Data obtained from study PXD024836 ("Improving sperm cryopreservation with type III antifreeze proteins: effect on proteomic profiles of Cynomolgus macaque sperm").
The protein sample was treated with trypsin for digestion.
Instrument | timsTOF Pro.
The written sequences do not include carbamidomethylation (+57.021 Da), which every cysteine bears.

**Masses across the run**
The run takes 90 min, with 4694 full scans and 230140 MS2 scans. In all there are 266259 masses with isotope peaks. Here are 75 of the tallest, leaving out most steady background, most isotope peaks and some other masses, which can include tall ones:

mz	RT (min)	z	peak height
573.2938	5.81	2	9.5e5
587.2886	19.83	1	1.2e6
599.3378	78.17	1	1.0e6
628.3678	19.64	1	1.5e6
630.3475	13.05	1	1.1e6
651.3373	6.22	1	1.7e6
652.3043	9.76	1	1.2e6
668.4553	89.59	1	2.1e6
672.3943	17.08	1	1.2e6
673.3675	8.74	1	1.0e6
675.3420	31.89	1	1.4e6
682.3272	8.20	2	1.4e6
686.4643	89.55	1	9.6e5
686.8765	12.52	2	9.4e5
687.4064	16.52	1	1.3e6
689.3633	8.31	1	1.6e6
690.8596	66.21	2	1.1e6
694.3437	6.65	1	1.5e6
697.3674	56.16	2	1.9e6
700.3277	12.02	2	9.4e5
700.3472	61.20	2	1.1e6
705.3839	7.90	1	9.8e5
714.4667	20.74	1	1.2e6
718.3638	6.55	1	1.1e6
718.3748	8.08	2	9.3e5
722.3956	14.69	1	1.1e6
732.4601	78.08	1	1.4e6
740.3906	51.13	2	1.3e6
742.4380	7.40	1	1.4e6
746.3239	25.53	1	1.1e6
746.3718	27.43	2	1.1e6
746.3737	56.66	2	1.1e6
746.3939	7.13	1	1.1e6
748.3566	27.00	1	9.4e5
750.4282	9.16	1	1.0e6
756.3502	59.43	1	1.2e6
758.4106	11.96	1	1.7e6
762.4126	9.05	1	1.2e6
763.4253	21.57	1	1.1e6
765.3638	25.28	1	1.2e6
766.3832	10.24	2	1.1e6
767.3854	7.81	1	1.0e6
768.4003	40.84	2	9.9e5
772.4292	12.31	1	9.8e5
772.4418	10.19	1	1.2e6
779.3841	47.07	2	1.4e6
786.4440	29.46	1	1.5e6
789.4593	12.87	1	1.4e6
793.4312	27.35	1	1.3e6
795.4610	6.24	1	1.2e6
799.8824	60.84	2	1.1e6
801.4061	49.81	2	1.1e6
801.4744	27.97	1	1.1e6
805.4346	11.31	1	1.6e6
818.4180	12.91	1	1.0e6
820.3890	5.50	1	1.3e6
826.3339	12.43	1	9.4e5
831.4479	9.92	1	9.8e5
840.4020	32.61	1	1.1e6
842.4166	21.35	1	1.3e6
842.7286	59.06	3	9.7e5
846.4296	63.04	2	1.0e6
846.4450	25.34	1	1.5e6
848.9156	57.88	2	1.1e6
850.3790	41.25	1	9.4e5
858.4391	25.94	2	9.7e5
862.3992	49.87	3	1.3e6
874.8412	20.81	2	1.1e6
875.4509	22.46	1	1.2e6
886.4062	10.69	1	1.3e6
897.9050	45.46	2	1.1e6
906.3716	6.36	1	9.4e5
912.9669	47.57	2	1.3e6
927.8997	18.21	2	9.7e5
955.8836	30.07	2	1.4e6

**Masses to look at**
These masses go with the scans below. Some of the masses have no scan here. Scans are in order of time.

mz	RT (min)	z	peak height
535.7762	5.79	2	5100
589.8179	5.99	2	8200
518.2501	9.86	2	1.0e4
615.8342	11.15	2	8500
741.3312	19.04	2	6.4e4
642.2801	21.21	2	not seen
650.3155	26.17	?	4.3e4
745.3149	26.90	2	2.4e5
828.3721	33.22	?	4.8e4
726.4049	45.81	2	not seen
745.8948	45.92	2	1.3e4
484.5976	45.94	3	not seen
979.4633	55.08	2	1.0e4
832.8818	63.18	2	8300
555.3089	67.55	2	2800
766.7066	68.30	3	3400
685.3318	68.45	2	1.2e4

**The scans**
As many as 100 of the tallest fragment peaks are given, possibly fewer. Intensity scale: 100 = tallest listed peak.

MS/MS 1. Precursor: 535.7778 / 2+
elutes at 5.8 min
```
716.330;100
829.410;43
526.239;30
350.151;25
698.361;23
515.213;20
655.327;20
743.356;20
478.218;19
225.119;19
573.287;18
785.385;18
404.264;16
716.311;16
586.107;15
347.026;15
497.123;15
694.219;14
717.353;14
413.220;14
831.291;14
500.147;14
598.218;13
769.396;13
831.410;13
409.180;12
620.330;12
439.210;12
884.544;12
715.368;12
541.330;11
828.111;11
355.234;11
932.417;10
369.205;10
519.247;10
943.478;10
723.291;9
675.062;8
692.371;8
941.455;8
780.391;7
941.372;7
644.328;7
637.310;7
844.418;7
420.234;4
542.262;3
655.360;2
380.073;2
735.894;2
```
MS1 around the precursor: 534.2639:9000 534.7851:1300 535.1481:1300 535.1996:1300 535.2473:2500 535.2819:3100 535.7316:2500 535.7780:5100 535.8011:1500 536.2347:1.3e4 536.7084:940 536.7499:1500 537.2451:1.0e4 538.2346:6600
Interpretation: IQLSSETHR, 95%
Peak assignments:
225.12	b2-NH3
350.15	y6-NH3(2+)
355.23	b3
413.22	y3
542.26	y4
716.33	y6
829.41	y7

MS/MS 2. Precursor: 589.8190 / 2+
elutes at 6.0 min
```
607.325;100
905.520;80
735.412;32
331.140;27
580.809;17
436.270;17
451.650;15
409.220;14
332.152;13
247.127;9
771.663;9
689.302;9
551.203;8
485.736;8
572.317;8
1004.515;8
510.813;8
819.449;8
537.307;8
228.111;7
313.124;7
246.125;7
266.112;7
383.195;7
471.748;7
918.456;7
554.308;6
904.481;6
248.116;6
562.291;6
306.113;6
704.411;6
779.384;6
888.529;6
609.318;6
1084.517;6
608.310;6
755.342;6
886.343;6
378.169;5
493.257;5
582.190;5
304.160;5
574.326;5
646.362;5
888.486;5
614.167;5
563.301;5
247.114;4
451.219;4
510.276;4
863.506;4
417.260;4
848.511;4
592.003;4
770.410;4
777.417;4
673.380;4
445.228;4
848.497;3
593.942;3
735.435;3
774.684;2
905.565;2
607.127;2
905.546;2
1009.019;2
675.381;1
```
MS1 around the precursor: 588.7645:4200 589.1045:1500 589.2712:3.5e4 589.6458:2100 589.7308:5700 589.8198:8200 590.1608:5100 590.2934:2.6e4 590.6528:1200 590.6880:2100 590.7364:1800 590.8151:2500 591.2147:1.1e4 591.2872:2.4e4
Interpretation: CIGLKPTPHR, 99%
Peak assignments:
246.13	a2
313.12	b3-H2O
331.14	b3
409.22	y3
493.26	y4-NH3
510.28	y4
554.31	b5-H2O
572.32	b5
580.81	p-H2O(2+)
607.33	y5
735.44	y6
770.41	b7
848.51	y7
888.49	y8-NH3
905.52	y8
1004.52	b9

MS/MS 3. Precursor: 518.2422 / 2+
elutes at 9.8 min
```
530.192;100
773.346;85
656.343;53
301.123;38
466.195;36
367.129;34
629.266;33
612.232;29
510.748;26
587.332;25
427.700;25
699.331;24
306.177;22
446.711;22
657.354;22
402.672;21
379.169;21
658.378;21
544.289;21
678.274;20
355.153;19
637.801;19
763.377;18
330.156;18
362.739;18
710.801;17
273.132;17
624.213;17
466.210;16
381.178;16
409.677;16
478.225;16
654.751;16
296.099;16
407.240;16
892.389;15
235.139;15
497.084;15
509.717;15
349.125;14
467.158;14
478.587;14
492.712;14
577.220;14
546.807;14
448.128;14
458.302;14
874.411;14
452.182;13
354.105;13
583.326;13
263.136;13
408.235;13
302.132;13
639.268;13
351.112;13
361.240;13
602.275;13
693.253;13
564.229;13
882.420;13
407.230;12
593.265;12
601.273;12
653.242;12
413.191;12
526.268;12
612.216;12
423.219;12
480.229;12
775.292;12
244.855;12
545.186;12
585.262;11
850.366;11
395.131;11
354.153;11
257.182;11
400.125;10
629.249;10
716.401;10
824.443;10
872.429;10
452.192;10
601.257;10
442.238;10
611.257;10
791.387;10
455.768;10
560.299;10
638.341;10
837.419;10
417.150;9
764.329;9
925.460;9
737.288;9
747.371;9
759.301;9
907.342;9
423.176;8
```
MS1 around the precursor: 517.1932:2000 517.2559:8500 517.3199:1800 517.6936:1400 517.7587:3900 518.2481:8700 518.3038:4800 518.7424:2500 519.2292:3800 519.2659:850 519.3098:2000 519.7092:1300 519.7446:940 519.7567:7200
Interpretation: YVNDHYPK, 65%
Peak assignments:
263.14	b2
330.16	y5(2+)
407.23	y3
544.29	y4
601.27	a5
611.26	b5-H2O
612.23	b5-NH3
629.27	b5
773.35	y6
775.29	b6-NH3
872.43	y7

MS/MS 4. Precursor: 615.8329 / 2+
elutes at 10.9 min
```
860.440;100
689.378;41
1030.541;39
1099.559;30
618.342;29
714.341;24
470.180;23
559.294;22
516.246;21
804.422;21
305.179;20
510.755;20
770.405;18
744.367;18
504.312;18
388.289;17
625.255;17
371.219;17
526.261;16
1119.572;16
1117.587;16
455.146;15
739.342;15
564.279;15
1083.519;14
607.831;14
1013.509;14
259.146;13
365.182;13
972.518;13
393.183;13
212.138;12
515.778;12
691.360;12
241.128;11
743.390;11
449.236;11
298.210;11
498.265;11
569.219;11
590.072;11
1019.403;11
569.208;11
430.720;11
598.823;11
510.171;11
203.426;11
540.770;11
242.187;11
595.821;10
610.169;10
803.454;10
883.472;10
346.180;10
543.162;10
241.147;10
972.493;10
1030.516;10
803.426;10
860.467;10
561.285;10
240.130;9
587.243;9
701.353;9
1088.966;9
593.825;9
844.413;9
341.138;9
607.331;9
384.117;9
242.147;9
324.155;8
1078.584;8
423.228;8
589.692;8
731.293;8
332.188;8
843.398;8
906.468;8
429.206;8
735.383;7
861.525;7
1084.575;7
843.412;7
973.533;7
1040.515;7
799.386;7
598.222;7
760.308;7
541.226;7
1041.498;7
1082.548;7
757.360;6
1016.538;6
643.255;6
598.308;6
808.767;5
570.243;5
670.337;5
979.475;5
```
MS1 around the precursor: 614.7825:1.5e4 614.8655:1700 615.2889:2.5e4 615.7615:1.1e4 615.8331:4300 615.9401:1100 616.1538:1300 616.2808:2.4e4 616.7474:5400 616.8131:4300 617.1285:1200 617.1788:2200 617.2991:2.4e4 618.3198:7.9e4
Interpretation: LSGIGNADDLKK, 99%
Peak assignments:
240.13	b3-H2O
388.29	y3
430.72	y8(2+)
515.78	y10(2+)
559.29	y11(2+)
607.33	p-NH3(2+)
618.34	y5
689.38	y6
803.43	y7
843.40	b9
843.41	y8-NH3
860.44	y8
973.53	y9
1013.51	y10-NH3
1030.54	y10
1084.58	b11
1099.56	y11-H2O
1117.59	y11

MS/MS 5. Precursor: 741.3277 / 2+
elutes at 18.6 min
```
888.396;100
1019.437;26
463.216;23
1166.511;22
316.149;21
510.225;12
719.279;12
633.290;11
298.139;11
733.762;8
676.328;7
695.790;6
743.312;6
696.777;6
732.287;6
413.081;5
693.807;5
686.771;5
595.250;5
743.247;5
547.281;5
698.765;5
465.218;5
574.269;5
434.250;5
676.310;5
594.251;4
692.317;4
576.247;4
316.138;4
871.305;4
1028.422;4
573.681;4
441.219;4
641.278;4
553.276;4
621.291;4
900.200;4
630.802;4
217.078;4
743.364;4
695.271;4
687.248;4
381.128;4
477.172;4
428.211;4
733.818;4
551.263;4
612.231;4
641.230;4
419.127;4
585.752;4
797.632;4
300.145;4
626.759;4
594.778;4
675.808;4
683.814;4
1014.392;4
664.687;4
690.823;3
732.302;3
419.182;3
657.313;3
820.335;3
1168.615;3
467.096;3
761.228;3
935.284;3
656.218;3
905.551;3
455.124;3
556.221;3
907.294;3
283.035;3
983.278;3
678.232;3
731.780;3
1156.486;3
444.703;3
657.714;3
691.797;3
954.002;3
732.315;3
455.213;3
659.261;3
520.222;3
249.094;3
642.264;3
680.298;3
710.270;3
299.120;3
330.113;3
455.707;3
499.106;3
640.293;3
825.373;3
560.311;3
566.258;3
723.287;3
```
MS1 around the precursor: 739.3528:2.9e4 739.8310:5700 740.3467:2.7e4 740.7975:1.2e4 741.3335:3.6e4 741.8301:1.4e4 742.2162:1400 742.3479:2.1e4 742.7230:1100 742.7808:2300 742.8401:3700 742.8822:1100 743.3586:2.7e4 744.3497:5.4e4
Interpretation: DTVFMPDEDERK, 99%
Peak assignments:
217.08	b2
298.14	b3-H2O
316.15	b3
444.70	y7(2+)
463.22	b4
510.23	y8(2+)
547.28	y4
566.26	a5
576.25	b5-H2O
594.25	b5
633.29	y10(2+)
659.26	b11-H2O(2+)
676.33	y5
683.81	y11(2+)
732.32	p-H2O(2+)
888.40	y7
1019.44	y8
1166.51	y9

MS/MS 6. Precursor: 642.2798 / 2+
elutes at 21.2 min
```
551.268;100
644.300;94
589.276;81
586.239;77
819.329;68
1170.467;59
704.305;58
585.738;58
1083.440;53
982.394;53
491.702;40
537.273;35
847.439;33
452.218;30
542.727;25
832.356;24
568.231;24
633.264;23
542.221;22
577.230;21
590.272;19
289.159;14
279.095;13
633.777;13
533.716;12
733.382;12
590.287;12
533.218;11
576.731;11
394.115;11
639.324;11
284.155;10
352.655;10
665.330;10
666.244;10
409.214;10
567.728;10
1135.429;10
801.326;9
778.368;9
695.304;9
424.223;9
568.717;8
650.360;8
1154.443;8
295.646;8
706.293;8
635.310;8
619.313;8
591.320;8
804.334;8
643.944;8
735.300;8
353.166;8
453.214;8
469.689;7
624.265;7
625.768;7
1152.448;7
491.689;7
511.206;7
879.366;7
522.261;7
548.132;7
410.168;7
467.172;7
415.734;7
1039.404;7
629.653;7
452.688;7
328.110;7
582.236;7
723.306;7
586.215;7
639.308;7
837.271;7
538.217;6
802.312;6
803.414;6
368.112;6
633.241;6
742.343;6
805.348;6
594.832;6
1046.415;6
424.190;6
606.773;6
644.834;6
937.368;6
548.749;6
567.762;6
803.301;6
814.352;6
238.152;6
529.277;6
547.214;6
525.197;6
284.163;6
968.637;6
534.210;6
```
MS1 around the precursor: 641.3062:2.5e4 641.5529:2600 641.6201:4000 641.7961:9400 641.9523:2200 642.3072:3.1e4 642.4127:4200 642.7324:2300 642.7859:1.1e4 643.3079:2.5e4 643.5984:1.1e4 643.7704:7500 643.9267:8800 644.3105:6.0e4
Interpretation: ISTYDDHYNR, 99%
Peak assignments:
279.10	internal YD
284.16	b3-H2O
289.16	y2
352.66	y5(2+)
410.17	y6(2+)
452.22	y3
467.17	internal STYD
491.70	y7(2+)
533.22	y8-H2O(2+)
533.72	y8-NH3(2+)
542.22	y8(2+)
542.73	y8(2+) 13C
576.73	y9-H2O(2+)
577.23	y9-NH3(2+)
585.74	y9(2+)
586.24	y9(2+) 13C
589.28	y4
633.26	p-H2O(2+)
704.31	y5
801.33	y6-H2O
802.31	y6-NH3
819.33	y6
982.39	y7
1083.44	y8
1152.45	y9-H2O
1170.47	y9

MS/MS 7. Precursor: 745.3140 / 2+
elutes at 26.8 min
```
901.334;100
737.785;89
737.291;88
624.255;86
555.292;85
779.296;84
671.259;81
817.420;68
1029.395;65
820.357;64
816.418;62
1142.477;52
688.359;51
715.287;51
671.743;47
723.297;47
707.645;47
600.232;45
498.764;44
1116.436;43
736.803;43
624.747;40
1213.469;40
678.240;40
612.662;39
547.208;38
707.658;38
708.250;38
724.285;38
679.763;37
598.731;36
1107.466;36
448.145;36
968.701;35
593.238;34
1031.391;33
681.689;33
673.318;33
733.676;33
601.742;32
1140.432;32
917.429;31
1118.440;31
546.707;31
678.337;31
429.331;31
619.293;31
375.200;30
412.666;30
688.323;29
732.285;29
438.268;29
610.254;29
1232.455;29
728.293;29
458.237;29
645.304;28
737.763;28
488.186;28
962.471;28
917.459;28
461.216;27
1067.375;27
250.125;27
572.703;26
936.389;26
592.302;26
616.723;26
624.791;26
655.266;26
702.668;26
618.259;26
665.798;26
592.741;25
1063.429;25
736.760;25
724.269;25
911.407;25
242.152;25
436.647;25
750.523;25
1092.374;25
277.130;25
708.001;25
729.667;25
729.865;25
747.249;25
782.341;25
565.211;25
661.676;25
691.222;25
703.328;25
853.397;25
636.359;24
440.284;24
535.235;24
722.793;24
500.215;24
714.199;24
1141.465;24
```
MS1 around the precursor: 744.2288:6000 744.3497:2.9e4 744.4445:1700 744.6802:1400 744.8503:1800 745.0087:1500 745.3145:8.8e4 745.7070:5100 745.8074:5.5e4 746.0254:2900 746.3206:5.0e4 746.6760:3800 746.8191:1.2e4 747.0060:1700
Interpretation: YSPHDWDQSNQL, 75%
Peak assignments:
600.23	b5
655.27	y11-NH3(2+)
671.26	b11-NH3(2+)
679.76	b11(2+)
736.80	p-NH3(2+)
901.33	b7
1029.40	b8
1116.44	b9
1142.48	y9

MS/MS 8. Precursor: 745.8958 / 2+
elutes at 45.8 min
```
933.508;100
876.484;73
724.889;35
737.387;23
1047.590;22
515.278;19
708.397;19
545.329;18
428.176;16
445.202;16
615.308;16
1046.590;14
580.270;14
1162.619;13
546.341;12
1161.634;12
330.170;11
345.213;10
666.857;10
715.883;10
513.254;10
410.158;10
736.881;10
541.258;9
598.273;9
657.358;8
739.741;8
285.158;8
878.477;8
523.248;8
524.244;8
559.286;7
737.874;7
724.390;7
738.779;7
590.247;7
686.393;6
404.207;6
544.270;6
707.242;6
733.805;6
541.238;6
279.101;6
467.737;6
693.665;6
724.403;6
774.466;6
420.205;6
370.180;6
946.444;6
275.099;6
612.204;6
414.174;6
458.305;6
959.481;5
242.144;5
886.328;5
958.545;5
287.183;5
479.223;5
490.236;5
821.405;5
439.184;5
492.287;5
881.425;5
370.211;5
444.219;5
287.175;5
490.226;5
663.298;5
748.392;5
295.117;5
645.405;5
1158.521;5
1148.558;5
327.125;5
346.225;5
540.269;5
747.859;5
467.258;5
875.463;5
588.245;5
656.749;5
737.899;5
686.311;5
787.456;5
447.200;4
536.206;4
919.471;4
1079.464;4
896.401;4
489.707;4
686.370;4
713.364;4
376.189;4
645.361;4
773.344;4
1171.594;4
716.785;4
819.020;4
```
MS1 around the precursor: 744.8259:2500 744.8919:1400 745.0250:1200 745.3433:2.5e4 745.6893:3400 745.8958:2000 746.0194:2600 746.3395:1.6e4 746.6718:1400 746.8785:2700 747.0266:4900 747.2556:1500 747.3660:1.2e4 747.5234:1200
Interpretation: [Carbamyl]-TGKDLGPAYSILGR, 55%; else TGK[Carbamyl]DLGPAYSILGR, 35%
The site of the modification is ambiguous.
Peak assignments, assuming the first:
428.18	b4-NH3
445.20	b4
458.31	y4
467.26	y9(2+)
540.27	b5-H2O
541.26	b5-NH3
598.27	b6-NH3
615.31	b6
645.36	y12(2+)
708.40	y6
737.39	p-NH3(2+)
876.48	y8
933.51	y9
1046.59	y10

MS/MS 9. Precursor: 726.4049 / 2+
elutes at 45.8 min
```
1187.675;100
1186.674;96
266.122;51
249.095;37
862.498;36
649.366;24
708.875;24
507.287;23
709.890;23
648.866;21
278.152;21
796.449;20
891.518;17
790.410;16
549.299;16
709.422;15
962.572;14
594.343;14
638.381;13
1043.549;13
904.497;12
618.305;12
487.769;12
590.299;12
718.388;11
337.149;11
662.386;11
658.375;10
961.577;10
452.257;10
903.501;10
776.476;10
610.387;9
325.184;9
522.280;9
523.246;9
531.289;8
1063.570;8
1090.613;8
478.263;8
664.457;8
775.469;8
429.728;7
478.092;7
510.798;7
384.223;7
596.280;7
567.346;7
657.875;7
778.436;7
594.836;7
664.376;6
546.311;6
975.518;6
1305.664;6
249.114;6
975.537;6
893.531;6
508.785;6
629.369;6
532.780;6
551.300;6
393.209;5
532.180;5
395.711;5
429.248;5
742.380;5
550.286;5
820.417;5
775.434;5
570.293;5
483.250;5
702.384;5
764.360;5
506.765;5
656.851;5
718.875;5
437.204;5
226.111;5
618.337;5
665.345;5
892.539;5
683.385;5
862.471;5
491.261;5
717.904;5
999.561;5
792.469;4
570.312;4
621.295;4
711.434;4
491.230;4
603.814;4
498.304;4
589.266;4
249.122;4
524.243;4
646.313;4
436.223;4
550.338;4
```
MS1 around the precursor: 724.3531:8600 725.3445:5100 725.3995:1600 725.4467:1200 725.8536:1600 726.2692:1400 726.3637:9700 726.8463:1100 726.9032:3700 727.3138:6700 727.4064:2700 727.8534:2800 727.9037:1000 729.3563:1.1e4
Interpretation: HQPQVSLLASIMK, 90%
Peak assignments:
249.10	b2-NH3
266.12	b2
278.15	y2
325.18	internal PQV
395.71	b7(2+)
452.26	b8(2+)
478.26	y4
487.77	b9(2+)
491.23	b4
522.28	b10-H2O(2+)
531.29	b10(2+)
549.30	y5
590.30	b5
638.38	internal PQVSLL
648.87	y12-H2O(2+)
649.37	y12-NH3(2+)
657.88	y12(2+)
658.38	y12(2+) 13C
662.39	y6
775.47	y7
790.41	b7
862.50	y8
903.50	b8
961.58	y9
1043.55	b10-H2O
1186.67	y11
1187.68	y11 13C
1305.66	b12

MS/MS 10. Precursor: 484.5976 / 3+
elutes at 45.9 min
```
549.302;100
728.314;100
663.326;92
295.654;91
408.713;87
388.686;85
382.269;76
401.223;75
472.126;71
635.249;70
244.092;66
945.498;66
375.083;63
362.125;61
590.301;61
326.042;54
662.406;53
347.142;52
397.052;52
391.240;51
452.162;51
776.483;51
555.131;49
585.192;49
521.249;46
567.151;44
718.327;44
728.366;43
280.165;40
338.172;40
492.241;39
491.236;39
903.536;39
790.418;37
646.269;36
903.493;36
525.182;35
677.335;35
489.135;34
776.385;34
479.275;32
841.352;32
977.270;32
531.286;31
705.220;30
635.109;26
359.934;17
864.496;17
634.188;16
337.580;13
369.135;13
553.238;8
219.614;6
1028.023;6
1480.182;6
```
Same neutral mass as scan 9, in a different charge state and at about the same time. The peaks in common include scan 9's b4, b5, b7, b8, b10(2+) and y5.
Interpretation: HQPQVSLLASIMK, 90%
Peak assignments:
295.65	b5(2+)
391.24	y3
491.24	b4
531.29	b10(2+)
549.30	y5
590.30	b5
677.34	b6
790.42	b7
903.49	b8

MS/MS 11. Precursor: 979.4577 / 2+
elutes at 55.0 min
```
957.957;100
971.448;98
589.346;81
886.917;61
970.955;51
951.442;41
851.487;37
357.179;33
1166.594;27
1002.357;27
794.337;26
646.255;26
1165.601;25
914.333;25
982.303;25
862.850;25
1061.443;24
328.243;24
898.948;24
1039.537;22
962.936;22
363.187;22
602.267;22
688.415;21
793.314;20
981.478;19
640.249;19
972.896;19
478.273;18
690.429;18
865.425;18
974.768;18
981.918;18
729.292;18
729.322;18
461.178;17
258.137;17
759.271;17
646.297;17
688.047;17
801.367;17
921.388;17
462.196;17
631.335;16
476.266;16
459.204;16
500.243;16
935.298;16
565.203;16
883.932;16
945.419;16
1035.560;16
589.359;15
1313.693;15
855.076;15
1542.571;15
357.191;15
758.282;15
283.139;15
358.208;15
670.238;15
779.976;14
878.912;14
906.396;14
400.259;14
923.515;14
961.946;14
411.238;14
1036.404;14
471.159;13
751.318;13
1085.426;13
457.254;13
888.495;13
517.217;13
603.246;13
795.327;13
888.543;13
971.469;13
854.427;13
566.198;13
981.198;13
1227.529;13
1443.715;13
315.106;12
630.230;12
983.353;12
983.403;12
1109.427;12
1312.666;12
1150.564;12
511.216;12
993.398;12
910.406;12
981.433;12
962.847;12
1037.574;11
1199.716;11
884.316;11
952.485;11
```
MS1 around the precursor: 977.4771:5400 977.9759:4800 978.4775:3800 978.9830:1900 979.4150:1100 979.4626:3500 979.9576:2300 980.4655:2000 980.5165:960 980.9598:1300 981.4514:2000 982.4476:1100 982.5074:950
Interpretation: GQK[Carbamyl]CEFQDAYVLLSEK, 80%; else [Carbamyl]-GQKCEFQDAYVLLSEK, 10%
The site of the modification is ambiguous.
Peak assignments, assuming the first:
258.14	y2-H2O
357.19	b3
363.19	y3
476.27	y4
517.22	b4
589.36	y5
646.26	b5
688.42	y6
793.31	b6
801.37	y13(2+)
851.49	y7
886.92	y14(2+)
906.40	b15(2+)
921.39	b7
970.96	p-NH3(2+)
1036.40	b8
1165.60	y10
1312.67	y11

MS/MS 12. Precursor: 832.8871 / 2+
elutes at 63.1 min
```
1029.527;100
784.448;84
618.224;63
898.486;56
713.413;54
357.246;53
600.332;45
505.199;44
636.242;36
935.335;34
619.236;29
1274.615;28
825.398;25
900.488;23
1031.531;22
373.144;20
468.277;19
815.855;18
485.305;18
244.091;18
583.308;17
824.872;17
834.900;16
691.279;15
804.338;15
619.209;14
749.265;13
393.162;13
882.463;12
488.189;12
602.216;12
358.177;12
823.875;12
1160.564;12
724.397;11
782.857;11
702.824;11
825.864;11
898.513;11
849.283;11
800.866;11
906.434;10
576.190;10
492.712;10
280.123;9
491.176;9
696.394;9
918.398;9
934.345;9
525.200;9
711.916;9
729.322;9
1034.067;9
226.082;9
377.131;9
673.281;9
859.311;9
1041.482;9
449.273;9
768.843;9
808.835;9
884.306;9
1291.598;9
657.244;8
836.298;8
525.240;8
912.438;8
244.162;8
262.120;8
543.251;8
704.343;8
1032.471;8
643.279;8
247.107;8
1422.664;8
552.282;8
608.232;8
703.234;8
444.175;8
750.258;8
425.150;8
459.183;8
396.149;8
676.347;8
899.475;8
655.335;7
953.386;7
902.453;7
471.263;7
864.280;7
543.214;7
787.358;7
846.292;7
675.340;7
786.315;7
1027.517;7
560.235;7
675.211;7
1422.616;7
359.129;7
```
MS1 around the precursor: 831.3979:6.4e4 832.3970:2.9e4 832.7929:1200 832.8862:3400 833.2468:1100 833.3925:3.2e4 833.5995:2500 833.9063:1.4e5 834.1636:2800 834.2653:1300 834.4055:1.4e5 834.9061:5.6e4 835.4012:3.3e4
Interpretation: ENFNMMNALDQLPK, 99%
Peak assignments:
226.08	b2-H2O
244.09	b2
244.16	y2
357.25	y3
373.14	b3-H2O
377.13	internal NMM
468.28	y4-NH3
485.31	y4
505.20	b4
583.31	y5-NH3
600.33	y5
618.22	b5-H2O
619.21	b5-NH3
636.24	b5
696.39	y6-NH3
702.82	y12-NH3(2+)
713.41	y6
749.27	b6-H2O
750.26	b6-NH3
784.45	y7
823.88	p-H2O(2+)
864.28	b7-NH3
898.49	y8
934.35	b8-H2O
935.34	b8-NH3
1029.53	y9
1160.56	y10
1274.62	y11

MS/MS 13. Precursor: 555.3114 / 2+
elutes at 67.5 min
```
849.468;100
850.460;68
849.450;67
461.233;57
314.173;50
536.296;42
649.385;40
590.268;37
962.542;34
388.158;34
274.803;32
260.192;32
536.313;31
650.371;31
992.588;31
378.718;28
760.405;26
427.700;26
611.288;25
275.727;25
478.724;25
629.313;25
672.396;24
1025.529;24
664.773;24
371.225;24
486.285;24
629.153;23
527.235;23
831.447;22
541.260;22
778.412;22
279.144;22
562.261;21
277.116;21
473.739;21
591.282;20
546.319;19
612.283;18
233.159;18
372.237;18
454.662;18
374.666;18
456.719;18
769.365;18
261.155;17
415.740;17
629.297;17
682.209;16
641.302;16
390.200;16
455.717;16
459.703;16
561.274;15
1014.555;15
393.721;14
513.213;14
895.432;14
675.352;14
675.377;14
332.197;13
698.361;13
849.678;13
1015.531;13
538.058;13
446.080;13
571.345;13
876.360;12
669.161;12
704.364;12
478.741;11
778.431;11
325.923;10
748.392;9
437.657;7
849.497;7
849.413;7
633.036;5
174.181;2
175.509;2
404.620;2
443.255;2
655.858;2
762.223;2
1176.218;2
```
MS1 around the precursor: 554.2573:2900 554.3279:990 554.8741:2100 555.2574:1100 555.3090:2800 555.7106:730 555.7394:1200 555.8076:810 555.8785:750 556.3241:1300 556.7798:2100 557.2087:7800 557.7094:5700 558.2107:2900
Interpretation: FLAELFELK, 99%
Peak assignments:
233.16	a2
260.19	y2
261.16	b2
332.20	b3
371.23	y3-H2O
390.20	internal ELF
461.23	b4
536.31	y4
546.32	p-H2O(2+)
649.39	y5
760.41	y6-H2O
778.43	y6
831.45	y7-H2O
849.47	y7
962.54	y8

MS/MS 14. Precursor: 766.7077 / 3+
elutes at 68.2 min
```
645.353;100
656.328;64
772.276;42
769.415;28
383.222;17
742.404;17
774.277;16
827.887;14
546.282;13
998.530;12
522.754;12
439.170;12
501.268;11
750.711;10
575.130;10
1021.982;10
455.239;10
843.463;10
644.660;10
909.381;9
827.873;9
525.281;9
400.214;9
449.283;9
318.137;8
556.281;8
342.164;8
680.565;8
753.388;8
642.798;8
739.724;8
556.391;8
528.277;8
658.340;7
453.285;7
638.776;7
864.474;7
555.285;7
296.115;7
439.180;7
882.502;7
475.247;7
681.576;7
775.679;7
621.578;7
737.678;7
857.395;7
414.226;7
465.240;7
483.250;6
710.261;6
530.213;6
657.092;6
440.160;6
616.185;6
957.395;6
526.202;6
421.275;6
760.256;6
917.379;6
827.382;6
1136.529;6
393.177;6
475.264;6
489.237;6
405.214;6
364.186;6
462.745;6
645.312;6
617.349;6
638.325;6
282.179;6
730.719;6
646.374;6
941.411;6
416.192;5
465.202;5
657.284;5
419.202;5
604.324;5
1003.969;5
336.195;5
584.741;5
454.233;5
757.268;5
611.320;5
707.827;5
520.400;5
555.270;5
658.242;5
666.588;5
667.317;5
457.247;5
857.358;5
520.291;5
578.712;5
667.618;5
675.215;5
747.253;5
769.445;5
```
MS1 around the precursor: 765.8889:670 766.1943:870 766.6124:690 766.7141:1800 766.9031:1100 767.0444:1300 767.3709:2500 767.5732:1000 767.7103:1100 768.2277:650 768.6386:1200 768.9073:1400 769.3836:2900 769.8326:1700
Interpretation: APITYVPPEDSMDLLTTVQAH, 99%
Peak assignments:
282.18	b3
383.22	b4
400.21	internal TVQA
439.18	internal PPED
454.23	y4
475.25	internal PITY
528.28	b5-H2O
546.28	b5
555.29	y5
556.28	y10-NH3(2+)
638.33	y6-H2O
645.35	b6
656.33	y6
742.40	b7
769.42	y7
827.38	y15(2+)
864.47	y8-H2O
882.50	y8

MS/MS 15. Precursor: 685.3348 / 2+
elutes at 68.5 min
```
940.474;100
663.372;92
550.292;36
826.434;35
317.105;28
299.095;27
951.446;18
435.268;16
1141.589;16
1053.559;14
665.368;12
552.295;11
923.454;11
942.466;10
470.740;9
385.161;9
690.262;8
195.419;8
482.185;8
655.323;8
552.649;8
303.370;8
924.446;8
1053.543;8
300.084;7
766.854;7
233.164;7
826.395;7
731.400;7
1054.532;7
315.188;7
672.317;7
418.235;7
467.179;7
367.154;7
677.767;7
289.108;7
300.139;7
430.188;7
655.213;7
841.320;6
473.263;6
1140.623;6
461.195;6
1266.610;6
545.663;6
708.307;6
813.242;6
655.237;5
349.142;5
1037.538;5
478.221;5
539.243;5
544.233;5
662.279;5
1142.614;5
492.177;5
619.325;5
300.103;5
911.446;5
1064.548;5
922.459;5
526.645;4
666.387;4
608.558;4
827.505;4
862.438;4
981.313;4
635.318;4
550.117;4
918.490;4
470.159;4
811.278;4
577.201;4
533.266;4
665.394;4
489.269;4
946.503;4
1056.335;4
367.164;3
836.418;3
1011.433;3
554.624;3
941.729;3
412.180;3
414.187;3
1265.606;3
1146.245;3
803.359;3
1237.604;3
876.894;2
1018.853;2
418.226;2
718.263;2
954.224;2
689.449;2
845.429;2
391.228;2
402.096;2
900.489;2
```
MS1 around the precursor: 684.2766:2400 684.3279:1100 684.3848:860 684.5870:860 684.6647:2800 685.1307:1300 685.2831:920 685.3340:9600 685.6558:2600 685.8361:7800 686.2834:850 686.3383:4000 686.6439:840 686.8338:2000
Interpretation: DNSINYLDFLR, 99%
Peak assignments:
289.11	a3
299.10	b3-H2O
317.11	b3
412.18	b4-H2O
418.24	y3-NH3
430.19	b4
435.27	y3
470.74	y7(2+)
478.22	internal SINY
533.27	y4-NH3
539.24	internal YLDF
544.23	b5
550.29	y4
663.37	y5
690.26	b6-NH3
826.43	y6
922.46	y7-H2O
923.45	y7-NH3
940.47	y7
1053.56	y8
1237.60	y10-NH3

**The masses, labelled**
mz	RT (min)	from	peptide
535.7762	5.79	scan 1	IQLSSETHR
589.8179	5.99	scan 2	CIGLKPTPHR
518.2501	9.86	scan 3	YVNDHYPK (uncertain)
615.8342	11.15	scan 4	LSGIGNADDLKK
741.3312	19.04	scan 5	DTVFMPDEDERK
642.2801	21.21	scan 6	ISTYDDHYNR
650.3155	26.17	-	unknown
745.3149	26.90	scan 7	YSPHDWDQSNQL (uncertain)
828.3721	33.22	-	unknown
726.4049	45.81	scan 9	HQPQVSLLASIMK
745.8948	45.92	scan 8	[Carbamyl]-TGKDLGPAYSILGR (site uncertain)
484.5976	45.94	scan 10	HQPQVSLLASIMK
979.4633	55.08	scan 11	GQK[Carbamyl]CEFQDAYVLLSEK (site uncertain)
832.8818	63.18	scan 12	ENFNMMNALDQLPK
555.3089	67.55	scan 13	FLAELFELK
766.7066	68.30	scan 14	APITYVPPEDSMDLLTTVQAH
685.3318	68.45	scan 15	DNSINYLDFLR